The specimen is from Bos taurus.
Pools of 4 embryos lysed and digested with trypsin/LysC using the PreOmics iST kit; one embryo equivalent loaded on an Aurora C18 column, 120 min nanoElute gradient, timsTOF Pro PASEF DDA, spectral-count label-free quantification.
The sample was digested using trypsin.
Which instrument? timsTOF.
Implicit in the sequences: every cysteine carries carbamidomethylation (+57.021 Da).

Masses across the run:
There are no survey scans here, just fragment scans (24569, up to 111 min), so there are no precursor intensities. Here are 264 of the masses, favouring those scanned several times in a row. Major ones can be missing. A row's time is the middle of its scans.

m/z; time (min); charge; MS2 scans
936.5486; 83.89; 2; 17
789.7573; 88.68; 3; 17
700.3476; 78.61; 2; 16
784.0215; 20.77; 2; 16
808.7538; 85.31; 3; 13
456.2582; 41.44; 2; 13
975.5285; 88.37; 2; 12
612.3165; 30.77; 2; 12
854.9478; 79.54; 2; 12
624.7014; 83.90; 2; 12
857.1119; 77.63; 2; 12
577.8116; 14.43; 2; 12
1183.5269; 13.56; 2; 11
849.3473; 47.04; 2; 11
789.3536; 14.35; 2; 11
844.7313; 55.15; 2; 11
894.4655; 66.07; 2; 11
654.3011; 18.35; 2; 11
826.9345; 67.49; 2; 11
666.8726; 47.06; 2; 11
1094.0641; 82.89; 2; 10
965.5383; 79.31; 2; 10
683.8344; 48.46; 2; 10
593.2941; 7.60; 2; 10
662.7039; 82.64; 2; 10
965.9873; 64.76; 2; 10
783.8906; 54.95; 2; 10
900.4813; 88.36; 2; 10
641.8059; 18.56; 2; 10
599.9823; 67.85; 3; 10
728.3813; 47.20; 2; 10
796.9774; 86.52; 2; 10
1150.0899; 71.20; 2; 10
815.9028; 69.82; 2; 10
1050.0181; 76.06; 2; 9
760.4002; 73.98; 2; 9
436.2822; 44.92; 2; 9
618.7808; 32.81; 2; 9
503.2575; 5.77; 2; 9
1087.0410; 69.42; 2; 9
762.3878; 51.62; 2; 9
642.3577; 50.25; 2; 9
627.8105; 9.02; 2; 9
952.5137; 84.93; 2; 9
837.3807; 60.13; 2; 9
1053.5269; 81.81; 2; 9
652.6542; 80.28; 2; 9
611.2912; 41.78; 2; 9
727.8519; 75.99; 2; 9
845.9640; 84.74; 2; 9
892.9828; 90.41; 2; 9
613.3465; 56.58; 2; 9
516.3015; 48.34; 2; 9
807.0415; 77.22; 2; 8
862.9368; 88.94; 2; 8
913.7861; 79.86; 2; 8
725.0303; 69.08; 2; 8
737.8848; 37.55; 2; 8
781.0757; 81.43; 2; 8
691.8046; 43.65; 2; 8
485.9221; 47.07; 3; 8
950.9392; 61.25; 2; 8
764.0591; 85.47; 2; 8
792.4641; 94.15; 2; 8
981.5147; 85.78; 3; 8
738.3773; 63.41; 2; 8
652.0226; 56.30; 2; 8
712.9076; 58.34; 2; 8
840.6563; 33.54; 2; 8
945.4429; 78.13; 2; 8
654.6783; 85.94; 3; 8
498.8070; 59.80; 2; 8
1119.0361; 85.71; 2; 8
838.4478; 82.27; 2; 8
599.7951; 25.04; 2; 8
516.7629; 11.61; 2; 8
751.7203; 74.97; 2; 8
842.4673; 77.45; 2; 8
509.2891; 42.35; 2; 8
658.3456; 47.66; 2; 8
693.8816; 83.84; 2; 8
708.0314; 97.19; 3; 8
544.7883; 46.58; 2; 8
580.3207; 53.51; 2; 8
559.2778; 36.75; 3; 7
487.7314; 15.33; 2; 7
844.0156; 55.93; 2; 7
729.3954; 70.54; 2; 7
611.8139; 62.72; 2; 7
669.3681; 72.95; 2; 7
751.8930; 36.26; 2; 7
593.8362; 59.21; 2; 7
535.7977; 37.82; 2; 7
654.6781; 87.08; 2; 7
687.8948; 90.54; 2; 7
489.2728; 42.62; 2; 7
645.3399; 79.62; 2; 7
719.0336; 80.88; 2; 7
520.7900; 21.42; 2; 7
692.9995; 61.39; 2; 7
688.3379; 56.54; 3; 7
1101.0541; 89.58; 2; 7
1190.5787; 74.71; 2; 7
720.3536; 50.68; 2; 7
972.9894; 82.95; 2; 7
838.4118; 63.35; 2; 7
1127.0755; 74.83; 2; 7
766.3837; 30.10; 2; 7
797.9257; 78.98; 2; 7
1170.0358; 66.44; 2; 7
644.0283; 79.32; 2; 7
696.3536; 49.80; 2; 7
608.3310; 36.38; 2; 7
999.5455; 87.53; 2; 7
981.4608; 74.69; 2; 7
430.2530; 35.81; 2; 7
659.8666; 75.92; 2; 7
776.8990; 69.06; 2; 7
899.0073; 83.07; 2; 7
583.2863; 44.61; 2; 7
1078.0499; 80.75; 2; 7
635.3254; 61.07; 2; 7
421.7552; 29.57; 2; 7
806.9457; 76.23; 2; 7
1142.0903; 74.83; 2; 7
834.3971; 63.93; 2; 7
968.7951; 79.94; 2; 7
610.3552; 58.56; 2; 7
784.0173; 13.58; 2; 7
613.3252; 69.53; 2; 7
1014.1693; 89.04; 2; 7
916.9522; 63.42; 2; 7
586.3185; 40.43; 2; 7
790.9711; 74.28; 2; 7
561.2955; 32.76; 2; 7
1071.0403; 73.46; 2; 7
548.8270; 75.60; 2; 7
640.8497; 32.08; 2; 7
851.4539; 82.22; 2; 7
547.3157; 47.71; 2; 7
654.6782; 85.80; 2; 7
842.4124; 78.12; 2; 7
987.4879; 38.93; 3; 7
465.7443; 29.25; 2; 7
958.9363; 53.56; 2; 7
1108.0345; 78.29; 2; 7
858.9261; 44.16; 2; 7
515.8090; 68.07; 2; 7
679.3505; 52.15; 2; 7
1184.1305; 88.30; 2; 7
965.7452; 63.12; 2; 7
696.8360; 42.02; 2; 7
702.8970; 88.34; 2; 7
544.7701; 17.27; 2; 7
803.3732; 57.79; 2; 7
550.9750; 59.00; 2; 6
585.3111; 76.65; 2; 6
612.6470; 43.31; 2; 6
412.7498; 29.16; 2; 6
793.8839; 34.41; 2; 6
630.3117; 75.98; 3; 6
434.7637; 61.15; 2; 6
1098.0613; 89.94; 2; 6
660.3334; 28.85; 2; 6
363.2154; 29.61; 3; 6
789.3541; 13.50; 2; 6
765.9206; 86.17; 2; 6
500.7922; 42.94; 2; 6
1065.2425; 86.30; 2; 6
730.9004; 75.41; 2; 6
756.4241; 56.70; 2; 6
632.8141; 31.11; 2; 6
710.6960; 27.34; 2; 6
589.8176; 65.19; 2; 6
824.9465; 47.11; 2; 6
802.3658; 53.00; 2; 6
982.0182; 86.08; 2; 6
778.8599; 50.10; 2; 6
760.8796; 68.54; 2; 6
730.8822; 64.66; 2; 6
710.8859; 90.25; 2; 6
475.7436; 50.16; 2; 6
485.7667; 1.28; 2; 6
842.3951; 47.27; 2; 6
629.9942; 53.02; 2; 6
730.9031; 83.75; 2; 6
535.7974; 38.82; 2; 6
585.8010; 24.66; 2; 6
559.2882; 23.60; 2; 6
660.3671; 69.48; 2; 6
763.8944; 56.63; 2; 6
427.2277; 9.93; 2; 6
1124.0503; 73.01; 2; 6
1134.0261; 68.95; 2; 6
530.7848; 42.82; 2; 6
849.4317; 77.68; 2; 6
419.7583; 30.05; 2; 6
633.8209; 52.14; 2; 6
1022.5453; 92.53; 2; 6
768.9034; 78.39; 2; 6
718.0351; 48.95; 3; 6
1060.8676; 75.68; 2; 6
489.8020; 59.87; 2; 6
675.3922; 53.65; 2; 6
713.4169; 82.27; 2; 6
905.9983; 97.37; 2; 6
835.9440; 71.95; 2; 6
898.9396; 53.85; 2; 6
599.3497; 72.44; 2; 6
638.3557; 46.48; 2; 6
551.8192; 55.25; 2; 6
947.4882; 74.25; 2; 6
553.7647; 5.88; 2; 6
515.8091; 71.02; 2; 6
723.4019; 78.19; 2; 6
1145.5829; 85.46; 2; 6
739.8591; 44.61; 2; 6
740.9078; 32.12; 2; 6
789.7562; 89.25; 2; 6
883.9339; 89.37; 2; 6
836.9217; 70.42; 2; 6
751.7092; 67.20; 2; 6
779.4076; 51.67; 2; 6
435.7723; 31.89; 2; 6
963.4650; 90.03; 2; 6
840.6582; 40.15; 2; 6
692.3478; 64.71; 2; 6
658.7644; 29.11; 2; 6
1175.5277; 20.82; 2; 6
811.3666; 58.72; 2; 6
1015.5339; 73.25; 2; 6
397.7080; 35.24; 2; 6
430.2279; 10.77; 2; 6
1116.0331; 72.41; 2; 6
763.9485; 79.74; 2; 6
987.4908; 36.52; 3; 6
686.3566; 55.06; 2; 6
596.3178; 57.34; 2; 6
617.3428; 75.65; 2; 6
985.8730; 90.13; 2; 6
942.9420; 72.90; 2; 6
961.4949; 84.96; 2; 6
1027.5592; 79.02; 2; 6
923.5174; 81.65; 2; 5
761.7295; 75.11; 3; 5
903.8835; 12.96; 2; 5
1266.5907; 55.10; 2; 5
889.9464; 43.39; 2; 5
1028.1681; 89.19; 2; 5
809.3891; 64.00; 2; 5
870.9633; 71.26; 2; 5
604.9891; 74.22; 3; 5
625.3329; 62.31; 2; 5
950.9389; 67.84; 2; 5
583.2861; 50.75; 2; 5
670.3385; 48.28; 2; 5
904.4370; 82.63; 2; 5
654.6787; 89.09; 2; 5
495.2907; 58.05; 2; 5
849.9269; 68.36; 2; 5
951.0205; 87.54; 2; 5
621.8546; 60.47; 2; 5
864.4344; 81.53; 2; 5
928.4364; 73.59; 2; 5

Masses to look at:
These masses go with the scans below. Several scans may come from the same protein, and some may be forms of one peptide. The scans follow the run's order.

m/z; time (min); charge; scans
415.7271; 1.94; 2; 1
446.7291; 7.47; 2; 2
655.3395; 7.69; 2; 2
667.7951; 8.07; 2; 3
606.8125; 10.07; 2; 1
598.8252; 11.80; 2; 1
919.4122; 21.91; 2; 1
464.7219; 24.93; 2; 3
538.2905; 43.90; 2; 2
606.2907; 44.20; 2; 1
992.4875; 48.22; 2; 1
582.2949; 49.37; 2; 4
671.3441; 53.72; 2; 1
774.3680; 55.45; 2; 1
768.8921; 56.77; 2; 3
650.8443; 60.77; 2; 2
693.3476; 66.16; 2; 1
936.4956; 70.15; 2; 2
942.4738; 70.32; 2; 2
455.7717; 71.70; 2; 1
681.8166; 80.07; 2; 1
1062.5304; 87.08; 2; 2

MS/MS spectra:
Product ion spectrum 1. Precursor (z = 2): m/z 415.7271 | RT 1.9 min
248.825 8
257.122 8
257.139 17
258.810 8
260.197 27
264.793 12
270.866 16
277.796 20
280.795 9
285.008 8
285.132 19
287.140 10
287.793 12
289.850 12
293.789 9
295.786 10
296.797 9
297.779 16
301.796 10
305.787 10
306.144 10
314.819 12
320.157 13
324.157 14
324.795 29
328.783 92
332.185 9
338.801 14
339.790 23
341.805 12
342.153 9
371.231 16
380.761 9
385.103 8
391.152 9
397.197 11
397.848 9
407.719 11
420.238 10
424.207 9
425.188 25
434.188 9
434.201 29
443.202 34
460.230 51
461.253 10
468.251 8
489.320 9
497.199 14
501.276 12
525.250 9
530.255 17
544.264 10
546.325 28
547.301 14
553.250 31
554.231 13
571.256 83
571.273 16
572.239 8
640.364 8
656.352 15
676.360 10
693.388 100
Candidates:
1. HFGTQIK (near certain)
From: Long-chain-fatty-acid--CoA ligase (ACSL5, A0AAA9U1A1)
Peak labels: a2 at 257.139, y2 at 260.197, b2 at 285.132, int. FGT at 306.144, b3 at 342.153, y3-17 at 371.231, b4-18 at 425.188, int. FGTQ at 434.201, b4 at 443.202, y5 at 546.325, b5-18 at 553.250, b5-17 at 554.231, b5 at 571.256, y6-17 at 676.360, y6 at 693.388

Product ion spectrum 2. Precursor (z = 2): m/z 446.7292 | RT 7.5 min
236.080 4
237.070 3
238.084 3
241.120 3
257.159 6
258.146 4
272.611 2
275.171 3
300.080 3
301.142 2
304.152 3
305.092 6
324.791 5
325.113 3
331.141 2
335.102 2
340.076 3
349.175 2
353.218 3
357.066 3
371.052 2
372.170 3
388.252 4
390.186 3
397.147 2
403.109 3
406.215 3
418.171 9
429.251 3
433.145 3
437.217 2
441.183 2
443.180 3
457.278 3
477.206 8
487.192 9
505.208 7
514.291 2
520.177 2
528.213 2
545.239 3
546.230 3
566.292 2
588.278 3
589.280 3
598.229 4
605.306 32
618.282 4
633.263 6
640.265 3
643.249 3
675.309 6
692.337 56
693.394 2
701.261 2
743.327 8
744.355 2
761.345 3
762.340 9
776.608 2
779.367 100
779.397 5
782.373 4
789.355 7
Candidates:
1. LSSCGLQK (near certain)
From: NACHT, LRR and PYD domains-containing protein 5 (NLRP5, Q647I9)
Peak labels: y2-18 at 257.159, y2-17 at 258.146, y2 at 275.171, int. SCG at 305.092, int. CGL at 331.141, int. SSC at 335.102, y3 at 388.252, y7(2+) at 390.186, int. SCGL at 418.171, b5-18 at 487.192, b5 at 505.208, y5-17 at 588.278, y5 at 605.306, b6 at 618.282, y6-17 at 675.309, y6 at 692.337, y7-17 at 762.340, y7 at 779.367

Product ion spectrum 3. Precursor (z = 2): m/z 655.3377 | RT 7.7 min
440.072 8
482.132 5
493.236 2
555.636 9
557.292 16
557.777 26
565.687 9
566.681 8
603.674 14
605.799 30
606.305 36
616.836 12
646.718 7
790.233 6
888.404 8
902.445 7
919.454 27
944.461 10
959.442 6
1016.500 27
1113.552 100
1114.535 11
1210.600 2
Candidates:
1. VPPPPSQSQGTSK (very likely)
From: Poly(ADP-ribose) polymerase family member 12 (PARP12, E1B7S1)
Peak labels: y12(2+) at 605.799, y12(2+)+i at 606.305, y9 at 919.454, y10 at 1016.500, y11 at 1113.552, y12 at 1210.600

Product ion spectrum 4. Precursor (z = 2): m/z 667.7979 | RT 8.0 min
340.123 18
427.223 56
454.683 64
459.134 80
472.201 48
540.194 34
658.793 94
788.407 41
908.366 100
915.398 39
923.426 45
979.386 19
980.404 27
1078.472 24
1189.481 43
Candidates:
1. QQVAPM[Oxidation]DDETGK (very likely)
From: Spectrin alpha chain, non-erythrocytic 1 (SPTAN1, A0A3Q1N827)
Peak labels: b4 at 427.223, y8(2+) at 454.683, prec-18(2+) at 658.793, y8 at 908.366, y9-64 at 915.398, y9 at 979.386, y10 at 1078.472, y11-17 at 1189.481

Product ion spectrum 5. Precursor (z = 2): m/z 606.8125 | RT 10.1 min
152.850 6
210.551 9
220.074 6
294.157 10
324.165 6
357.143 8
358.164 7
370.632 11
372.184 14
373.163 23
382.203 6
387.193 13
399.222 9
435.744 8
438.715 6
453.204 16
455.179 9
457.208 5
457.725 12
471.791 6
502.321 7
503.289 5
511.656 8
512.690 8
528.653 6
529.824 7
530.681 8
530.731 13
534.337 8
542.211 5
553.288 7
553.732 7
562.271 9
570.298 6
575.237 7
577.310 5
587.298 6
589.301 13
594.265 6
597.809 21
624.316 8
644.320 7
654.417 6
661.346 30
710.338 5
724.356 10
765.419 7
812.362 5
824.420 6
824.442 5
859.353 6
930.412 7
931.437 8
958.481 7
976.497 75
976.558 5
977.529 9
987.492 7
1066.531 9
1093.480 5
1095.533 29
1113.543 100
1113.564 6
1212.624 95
Candidates:
1. VHSEVASLQDK (near certain)
From: Acyl-coenzyme A thioesterase 9, mitochondrial (ACOT9, Q3SWX2)
Peak labels: b3 at 324.165, y3-18 at 372.184, y3-17 at 373.163, b4 at 453.204, y4 at 503.289, prec-18(2+) at 597.809, y6-17 at 644.320, y6 at 661.346, b7 at 710.338, y9-18 at 958.481, y9 at 976.497, b10 at 1066.531, y10-18 at 1095.533, y10 at 1113.543

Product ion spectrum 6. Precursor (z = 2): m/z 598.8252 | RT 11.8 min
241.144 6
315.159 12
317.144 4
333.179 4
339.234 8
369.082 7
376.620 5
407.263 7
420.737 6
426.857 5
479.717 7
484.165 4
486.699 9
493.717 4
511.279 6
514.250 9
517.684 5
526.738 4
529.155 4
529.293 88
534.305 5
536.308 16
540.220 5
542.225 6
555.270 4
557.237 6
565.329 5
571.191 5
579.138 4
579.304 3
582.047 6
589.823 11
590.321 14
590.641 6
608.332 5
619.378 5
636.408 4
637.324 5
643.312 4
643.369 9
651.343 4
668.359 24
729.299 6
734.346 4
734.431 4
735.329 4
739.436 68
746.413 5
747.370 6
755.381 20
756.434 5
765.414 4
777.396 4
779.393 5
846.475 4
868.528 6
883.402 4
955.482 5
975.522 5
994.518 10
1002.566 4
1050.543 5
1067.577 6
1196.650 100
Candidates:
1. EAEKPIPVEGK (near certain)
From: Reticulon (RTN1, E1BP30)
Peak labels: y3 at 333.179, int. PIPV at 407.263, y5-18 at 511.279, y5 at 529.293, y10(2+) at 534.305, int. PIPVE at 536.308, b5 at 555.270, prec-18(2+) at 589.823, prec-17(2+) at 590.321, b6-17 at 651.343, b6 at 668.359, y7 at 739.436, b7 at 765.414, b8-18 at 846.475, b9-18 at 975.522, b10 at 1050.543, prec at 1196.650

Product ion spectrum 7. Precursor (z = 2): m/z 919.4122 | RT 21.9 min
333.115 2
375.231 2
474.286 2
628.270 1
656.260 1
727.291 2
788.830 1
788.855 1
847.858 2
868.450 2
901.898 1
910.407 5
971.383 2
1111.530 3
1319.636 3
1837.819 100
Candidates:
1. TCAWHAGADHQEVLDK (very likely)
From: NACHT, LRR and PYD domains-containing protein 5 (NLRP5, Q647I9)
Peak labels: y3 at 375.231, y4 at 474.286, b5 at 656.260, b6 at 727.291, b14(2+) at 788.855, y7 at 868.450, prec-18(2+) at 910.407, y10 at 1111.530, y12 at 1319.636, prec at 1837.819

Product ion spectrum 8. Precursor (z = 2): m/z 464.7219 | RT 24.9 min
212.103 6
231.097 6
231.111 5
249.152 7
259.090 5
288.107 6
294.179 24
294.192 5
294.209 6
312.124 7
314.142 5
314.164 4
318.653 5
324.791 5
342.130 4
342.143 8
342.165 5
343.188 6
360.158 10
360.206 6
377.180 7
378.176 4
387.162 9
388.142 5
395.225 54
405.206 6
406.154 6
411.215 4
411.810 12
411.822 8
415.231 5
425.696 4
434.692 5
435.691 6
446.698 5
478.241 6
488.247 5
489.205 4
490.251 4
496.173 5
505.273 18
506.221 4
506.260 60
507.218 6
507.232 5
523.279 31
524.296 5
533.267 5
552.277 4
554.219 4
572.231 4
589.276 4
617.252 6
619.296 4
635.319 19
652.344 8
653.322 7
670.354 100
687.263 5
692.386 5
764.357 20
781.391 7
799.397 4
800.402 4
Candidates:
1. EEFQTFK (near certain)
From: NACHT, LRR and PYD domains-containing protein 5 (NLRP5, Q647I9)
Peak labels: a2 at 231.097, b2 at 259.090, y2 at 294.179, int. FQT at 377.180, b3-18 at 388.142, y3 at 395.225, b3 at 406.154, y4-18 at 505.273, int. EFQT at 506.221, y4-17 at 506.260, y4 at 523.279, b5-18 at 617.252, y5-18 at 652.344, y5-17 at 653.322, y5 at 670.354, y6-18 at 781.391, y6 at 799.397

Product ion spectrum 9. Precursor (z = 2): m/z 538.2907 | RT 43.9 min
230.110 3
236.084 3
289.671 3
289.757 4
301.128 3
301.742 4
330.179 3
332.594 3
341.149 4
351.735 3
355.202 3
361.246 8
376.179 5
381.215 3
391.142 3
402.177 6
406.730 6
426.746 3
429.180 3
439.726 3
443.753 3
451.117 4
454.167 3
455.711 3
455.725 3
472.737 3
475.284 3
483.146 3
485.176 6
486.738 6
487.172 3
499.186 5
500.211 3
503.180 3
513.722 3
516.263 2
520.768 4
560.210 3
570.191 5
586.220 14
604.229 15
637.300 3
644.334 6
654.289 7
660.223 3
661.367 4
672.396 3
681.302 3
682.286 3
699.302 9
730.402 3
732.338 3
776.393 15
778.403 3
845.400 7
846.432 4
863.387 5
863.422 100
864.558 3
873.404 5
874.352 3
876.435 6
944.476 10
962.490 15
Candidates:
1. LVSDWNTLK (near certain)
From: SH3 domain binding protein 1 (SH3BP1, E1BH11)
Peak labels: int. WN at 301.128, y3 at 361.246, int. WNT at 402.177, y8-18(2+) at 472.737, y4 at 475.284, y5-17 at 644.334, y5 at 661.367, y6 at 776.393, y7-18 at 845.400, y7 at 863.422, y8-18 at 944.476, y8 at 962.490

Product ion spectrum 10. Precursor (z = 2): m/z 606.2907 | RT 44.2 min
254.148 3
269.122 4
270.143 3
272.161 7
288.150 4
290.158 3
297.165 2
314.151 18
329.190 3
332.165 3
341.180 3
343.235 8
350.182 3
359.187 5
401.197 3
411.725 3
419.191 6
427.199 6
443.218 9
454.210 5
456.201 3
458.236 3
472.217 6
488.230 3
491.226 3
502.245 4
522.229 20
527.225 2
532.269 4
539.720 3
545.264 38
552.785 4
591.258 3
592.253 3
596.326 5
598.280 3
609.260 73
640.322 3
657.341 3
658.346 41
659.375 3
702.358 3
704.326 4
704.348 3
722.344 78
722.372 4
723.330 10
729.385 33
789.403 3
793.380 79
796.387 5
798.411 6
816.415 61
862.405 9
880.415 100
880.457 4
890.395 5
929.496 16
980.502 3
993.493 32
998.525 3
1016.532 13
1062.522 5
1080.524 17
Candidates:
1. MSLSALSEM[Oxidation]AR (near certain)
From: NACHT, LRR and PYD domains-containing protein 5 (NLRP5, Q647I9)
Peak labels: b3-18 at 314.151, y3-64 at 329.190, int. SLSA at 359.187, int. ALSE at 401.197, b4 at 419.191, b5-18 at 472.217, y4 at 522.229, y5-64 at 545.264, y5 at 609.260, y6-64 at 658.346, y6-18 at 704.326, y6 at 722.344, y7-64 at 729.385, y7 at 793.380, y8-64 at 816.415, y8-18 at 862.405, y8 at 880.415, y9-64 at 929.496, y9 at 993.493, y10-64 at 1016.532, y10-18 at 1062.522, y10 at 1080.524

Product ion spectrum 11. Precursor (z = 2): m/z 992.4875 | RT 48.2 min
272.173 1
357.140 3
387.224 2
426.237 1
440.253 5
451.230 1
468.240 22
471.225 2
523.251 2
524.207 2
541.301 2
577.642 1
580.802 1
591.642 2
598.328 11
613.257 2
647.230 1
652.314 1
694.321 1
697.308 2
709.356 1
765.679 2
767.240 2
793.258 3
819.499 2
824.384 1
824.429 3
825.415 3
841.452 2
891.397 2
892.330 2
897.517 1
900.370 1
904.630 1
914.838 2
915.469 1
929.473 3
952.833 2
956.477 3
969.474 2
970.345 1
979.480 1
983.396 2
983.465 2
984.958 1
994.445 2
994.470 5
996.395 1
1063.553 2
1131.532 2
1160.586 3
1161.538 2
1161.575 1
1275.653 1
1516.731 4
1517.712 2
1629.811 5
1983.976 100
Candidates:
1. AGPELPSGDPAPAPEGPTAPR (very likely)
From: Reticulon (RTN1, E1BP30)
Peak labels: y2 at 272.173, int. PSGD at 357.140, b5 at 468.240, y5 at 541.301, y12(2+) at 580.802, y6 at 598.328, b8 at 709.356, b9 at 824.384, y8 at 824.429, y11 at 1063.553, y12 at 1160.586, y13 at 1275.653, y16 at 1516.731, y17 at 1629.811, prec at 1983.976

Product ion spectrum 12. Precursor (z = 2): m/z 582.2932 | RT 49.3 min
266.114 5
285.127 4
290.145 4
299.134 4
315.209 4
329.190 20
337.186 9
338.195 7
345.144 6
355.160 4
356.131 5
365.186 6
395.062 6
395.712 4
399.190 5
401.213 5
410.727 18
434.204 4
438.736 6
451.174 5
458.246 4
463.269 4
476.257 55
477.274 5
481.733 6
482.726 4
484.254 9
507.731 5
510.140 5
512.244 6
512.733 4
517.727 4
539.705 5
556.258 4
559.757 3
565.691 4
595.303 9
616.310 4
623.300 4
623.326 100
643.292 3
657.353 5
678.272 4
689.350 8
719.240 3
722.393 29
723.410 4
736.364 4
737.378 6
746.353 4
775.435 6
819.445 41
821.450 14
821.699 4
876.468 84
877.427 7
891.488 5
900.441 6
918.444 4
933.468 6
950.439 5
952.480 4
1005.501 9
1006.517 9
Candidates:
1. ASEGPVFFPGR (near certain)
From: Phenylalanine--tRNA ligase beta subunit (FARSB, A0AAF6DLW2)
Peak labels: y3 at 329.190, b4 at 345.144, int. GPVF at 401.213, y8(2+) at 438.736, y4-18 at 458.246, y4 at 476.257, y5 at 623.326, y6 at 722.393, y7 at 819.445, y8 at 876.468, y9 at 1005.501

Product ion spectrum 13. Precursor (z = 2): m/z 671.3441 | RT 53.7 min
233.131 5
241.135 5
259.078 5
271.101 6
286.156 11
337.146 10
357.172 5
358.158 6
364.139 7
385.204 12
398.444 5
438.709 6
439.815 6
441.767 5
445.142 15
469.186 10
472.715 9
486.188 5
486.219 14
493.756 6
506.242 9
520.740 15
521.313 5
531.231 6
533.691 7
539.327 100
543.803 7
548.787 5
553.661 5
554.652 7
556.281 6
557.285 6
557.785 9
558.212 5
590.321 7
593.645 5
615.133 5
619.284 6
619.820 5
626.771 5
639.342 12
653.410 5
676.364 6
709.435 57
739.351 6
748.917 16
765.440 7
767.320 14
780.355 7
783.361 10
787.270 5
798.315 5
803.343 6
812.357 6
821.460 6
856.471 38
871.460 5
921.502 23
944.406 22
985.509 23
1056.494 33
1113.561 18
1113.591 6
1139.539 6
Candidates:
1. DLQEM[Oxidation]GIPLGPR (very likely)
From: DDHD domain containing 2 (DDHD2, A0AAA9SFI1)
Peak labels: b3 at 357.172, b4-17 at 469.186, b4 at 486.219, y5 at 539.327, y10-17(2+) at 548.787, y10(2+) at 557.285, prec-64(2+) at 639.342, y7 at 709.435, b7 at 803.343, y8 at 856.471, y9 at 985.509, y10 at 1113.561

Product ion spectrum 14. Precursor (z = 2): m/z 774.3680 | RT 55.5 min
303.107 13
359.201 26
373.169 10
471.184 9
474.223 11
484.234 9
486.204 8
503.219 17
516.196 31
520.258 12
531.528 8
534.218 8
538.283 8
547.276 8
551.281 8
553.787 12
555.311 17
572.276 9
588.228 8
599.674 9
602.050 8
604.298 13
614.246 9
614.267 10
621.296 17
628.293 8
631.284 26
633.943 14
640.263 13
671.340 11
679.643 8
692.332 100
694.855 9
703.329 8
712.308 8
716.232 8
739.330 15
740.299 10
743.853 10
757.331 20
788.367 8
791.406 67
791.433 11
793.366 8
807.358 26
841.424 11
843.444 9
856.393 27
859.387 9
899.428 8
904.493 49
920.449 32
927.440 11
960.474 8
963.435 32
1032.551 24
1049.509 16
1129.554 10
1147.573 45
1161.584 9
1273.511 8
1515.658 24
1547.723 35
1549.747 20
Candidates:
1. GEDVDQLVACVQSK (very likely)
From: Pyridoxal-dependent decarboxylase domain-containing protein 1 (PDXDC1, A7MBC2)
Peak labels: b5 at 516.196, y5 at 621.296, y6 at 692.332, b7-18 at 739.330, b7-17 at 740.299, b7 at 757.331, y7 at 791.406, b8 at 856.393, y8 at 904.493, b9 at 927.440, y9 at 1032.551, y10-18 at 1129.554, y10 at 1147.573, prec at 1547.723

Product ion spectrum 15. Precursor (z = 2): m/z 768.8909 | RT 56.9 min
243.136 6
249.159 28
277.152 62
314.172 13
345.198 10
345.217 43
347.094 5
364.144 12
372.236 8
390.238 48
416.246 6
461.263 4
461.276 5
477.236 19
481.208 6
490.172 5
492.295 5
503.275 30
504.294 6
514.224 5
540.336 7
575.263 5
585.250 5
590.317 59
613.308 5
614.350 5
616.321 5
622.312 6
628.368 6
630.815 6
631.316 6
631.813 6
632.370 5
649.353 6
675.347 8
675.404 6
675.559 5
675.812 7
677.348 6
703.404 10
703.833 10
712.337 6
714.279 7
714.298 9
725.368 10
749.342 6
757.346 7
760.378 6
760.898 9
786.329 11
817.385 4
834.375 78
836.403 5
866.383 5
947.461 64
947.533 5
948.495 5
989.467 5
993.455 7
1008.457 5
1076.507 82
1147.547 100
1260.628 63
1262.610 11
Candidates:
1. YLLAEISEDSAPTK (near certain)
From: NACHT, LRR and PYD domains-containing protein 5 (NLRP5, Q647I9)
Peak labels: a2 at 249.159, b2 at 277.152, int. LAE at 314.172, y3 at 345.217, b3-18 at 372.236, b3 at 390.238, y4 at 416.246, b4 at 461.276, y5 at 503.275, b5 at 590.317, y12-17(2+) at 622.312, y12(2+) at 630.815, y12(2+)+i at 631.316, y12(2+)+2i at 631.813, a6 at 675.404, b6 at 703.404, prec-17(2+) at 760.378, y8 at 834.375, y9 at 947.461, y10 at 1076.507, y11 at 1147.547, y12 at 1260.628

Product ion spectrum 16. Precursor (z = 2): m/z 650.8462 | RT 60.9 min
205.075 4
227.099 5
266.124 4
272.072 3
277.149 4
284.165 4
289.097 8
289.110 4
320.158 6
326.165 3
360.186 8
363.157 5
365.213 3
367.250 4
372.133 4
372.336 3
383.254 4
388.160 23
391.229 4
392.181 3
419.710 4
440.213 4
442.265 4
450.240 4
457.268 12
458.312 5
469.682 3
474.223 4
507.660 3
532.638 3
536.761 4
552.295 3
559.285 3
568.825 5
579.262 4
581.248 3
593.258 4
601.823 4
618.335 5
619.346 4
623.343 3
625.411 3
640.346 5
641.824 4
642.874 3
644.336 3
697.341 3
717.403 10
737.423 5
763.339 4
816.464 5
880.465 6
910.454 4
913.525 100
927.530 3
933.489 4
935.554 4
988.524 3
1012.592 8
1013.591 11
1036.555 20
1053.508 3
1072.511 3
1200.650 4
Candidates:
1. CQVPVVCALVR (near certain)
From: NACHT, LRR and PYD domains-containing protein 5 (NLRP5, Q647I9)
Peak labels: b2-17 at 272.072, b2 at 289.097, b3 at 388.160, y8(2+) at 457.268, y4 at 458.312, y5 at 618.335, int. PVVCAL at 640.346, y6 at 717.403, y7 at 816.464, y8 at 913.525, y9 at 1012.592

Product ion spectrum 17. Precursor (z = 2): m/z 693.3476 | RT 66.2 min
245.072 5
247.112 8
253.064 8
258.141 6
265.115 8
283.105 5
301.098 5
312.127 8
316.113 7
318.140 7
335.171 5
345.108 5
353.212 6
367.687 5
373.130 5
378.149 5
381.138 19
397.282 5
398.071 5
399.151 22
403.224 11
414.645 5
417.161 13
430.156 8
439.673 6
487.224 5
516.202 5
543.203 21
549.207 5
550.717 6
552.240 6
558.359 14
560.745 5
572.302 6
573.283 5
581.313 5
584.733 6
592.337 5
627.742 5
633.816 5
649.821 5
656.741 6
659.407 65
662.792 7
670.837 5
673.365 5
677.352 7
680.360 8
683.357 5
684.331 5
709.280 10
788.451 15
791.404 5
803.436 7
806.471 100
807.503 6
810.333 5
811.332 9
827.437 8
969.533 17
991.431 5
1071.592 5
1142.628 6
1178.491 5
Candidates:
1. EDATYFTGILQK (very likely)
From: Reticulon (RTN1, E1BP30)
Peak labels: y2-17 at 258.141, int. TY at 265.115, b3 at 316.113, b4-18 at 399.151, b4 at 417.161, y5 at 558.359, y6 at 659.407, b6-18 at 709.280, y7 at 806.471, b7-18 at 810.333, y8 at 969.533

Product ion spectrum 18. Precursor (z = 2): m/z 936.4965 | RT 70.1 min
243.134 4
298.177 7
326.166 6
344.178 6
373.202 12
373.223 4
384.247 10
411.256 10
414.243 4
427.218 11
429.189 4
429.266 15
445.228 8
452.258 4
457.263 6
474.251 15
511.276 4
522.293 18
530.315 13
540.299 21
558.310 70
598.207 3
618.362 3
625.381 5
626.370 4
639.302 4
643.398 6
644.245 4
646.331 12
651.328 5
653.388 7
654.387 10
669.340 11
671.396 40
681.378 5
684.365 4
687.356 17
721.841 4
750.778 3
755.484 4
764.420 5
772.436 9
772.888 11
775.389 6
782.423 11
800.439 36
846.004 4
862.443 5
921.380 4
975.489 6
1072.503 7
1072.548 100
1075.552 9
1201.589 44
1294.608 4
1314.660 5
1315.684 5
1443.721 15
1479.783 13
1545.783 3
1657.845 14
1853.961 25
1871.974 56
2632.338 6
Candidates:
1. ITLTEIEPSIETATPEK (near certain)
From: Reticulon (RTN1, E1BP30)
Peak labels: int. EI at 243.134, int. PSI at 298.177, int. LTE at 344.178, y3 at 373.202, b4-18 at 411.256, int. IEPS at 427.218, b4 at 429.266, int. TLTE at 445.228, int. LTEI at 457.263, y4 at 474.251, a5 at 530.315, b5-18 at 540.299, b5 at 558.310, a6 at 643.398, y6 at 646.331, b6-18 at 653.388, b6 at 671.396, a7 at 772.436, y14(2+) at 772.888, y7 at 775.389, b7-18 at 782.423, b7 at 800.439, y9 at 975.489, y10 at 1072.548, y11 at 1201.589, y12 at 1314.660, y13 at 1443.721, y15 at 1657.845, prec at 1871.974

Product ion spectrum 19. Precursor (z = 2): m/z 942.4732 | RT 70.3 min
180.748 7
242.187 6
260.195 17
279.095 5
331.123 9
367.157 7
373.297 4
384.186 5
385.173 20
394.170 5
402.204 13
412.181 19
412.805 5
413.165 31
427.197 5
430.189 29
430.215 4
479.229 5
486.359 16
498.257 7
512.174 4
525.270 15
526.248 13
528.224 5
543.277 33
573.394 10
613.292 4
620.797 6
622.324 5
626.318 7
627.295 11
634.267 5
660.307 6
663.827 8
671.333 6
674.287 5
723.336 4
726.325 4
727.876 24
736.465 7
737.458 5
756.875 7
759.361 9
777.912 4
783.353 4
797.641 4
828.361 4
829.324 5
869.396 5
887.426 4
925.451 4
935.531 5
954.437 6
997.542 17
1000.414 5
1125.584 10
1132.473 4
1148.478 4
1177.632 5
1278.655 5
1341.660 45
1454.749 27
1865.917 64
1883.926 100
Candidates:
1. QDSVITDQM[Oxidation]NYSLLLK (near certain)
From: Glutamate--cysteine ligase (GCLC, A0A3Q1MN33)
Peak labels: y2-18 at 242.187, y2 at 260.195, b3 at 331.123, b4-18 at 412.181, b4-17 at 413.165, b4 at 430.189, y4 at 486.359, int. M[Oxidation]NYS at 512.174, b5-18 at 525.270, b5-17 at 526.248, b5 at 543.277, y5 at 573.394, b6-18 at 626.318, b6-17 at 627.295, y11(2+) at 671.333, y12(2+) at 727.876, y6 at 736.465, b7 at 759.361, b8-18 at 869.396, b8 at 887.426, y8 at 997.542, y9 at 1125.584, b10 at 1148.478, y11 at 1341.660, y12 at 1454.749, prec at 1883.926

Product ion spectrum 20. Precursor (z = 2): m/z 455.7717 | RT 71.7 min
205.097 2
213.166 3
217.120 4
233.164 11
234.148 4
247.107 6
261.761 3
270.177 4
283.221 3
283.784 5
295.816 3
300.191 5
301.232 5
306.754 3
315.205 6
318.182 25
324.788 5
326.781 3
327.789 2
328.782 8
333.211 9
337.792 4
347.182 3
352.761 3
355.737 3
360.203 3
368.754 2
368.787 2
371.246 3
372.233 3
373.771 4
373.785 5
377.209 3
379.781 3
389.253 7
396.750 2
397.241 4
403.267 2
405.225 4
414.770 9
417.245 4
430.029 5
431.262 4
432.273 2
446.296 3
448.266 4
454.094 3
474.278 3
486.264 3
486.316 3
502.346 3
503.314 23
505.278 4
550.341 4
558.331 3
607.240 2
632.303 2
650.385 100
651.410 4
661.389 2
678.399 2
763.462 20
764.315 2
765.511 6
Candidates:
1. FLFGLVSK (near certain)
From: NACHT, LRR and PYD domains-containing protein 5 (NLRP5, Q647I9)
Peak labels: int. FG at 205.097, y2-17 at 217.120, a2 at 233.164, y2 at 234.148, int. GLV at 270.177, int. LVS at 300.191, y3-18 at 315.205, int. LFG at 318.182, y3 at 333.211, int. FGLV at 417.245, int. LFGL at 431.262, y4 at 446.296, y5 at 503.314, y6 at 650.385, y7 at 763.462

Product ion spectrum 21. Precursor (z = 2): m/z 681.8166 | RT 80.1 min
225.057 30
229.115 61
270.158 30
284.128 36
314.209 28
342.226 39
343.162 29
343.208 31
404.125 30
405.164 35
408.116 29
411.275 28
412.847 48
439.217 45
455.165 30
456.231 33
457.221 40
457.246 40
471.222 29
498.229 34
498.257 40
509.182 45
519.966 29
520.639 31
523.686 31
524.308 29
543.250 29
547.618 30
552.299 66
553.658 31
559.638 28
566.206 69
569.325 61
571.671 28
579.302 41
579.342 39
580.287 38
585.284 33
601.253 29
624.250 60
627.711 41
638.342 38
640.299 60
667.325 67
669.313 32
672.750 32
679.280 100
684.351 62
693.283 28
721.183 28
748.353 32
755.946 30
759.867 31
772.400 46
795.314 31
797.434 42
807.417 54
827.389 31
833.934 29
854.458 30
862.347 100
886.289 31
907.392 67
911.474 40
Candidates:
1. DLLNIDIGGSSSGD (near certain)
From: ADP/ATP translocase 4 (SLC25A31, Q2YDD9)
Peak labels: b2 at 229.115, a3 at 314.209, b4-17 at 439.217, y6 at 509.182, b5-17 at 552.299, y7 at 566.206, b5 at 569.325, b6-17 at 667.325, y8 at 679.280, b6 at 684.351, b7 at 797.434, b8 at 854.458, y10 at 907.392, b9 at 911.474

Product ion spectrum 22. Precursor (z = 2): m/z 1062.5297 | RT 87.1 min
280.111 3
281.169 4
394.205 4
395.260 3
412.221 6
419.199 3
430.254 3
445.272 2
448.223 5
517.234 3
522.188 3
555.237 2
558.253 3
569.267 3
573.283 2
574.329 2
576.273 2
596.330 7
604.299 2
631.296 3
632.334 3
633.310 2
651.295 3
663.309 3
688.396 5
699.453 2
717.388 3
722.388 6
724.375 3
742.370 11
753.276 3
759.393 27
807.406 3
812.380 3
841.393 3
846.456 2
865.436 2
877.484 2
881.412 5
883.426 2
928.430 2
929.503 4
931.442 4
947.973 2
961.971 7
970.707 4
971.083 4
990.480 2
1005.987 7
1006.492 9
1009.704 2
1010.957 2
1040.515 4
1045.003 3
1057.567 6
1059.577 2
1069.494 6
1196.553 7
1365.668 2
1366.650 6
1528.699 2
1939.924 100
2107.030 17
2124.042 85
Candidates:
1. IAPLSNYGLQWCFEQLGK (near certain)
From: NACHT, LRR and PYD domains-containing protein 5 (NLRP5, Q647I9)
Peak labels: b4 at 395.260, y4 at 445.272, y5 at 574.329, b6 at 596.330, b7-17 at 742.370, b7 at 759.393, y7 at 881.412, b9 at 929.503, y16-17(2+) at 961.971, y17(2+) at 1005.987, y17(2+)+i at 1006.492, b10-17 at 1040.515, b10 at 1057.567, y11 at 1365.668, y12 at 1528.699, y16 at 1939.924, prec at 2124.042

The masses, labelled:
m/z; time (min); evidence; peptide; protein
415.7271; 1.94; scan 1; HFGTQIK; ACSL5
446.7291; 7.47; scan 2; LSSCGLQK; NLRP5
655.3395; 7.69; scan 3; VPPPPSQSQGTSK; PARP12
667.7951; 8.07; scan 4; QQVAPM[Oxidation]DDETGK; SPTAN1
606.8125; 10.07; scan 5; VHSEVASLQDK; ACOT9
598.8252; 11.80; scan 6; EAEKPIPVEGK; RTN1
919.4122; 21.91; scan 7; TCAWHAGADHQEVLDK; NLRP5
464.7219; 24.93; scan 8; EEFQTFK; NLRP5
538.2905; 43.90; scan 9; LVSDWNTLK; SH3BP1
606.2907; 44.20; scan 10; MSLSALSEM[Oxidation]AR; NLRP5
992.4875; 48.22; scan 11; AGPELPSGDPAPAPEGPTAPR; RTN1
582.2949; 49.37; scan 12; ASEGPVFFPGR; FARSB
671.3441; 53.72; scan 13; DLQEM[Oxidation]GIPLGPR; DDHD2
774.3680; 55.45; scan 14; GEDVDQLVACVQSK; PDXDC1
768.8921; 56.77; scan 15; YLLAEISEDSAPTK; NLRP5
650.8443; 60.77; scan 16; CQVPVVCALVR; NLRP5
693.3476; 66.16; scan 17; EDATYFTGILQK; RTN1
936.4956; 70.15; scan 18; ITLTEIEPSIETATPEK; RTN1
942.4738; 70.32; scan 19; QDSVITDQM[Oxidation]NYSLLLK; GCLC
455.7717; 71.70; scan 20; FLFGLVSK; NLRP5
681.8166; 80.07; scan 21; DLLNIDIGGSSSGD; SLC25A31
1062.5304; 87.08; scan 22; IAPLSNYGLQWCFEQLGK; NLRP5

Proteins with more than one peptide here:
- Scans 2, 7, 8, 10, 15, 16, 20 and 22: 8 peptides of NACHT, LRR and PYD domains-containing protein 5 (NLRP5, Q647I9). These scans cover residues 6-30, 82-92, 98-111, 353-379, 537-544 and 876-883 of its 1098 residues.
- Scans 6, 11, 17 and 18: 4 peptides of Reticulon (RTN1, E1BP30). These scans cover residues 118-129, 238-248, 283-299 and 532-552 of its 776 residues.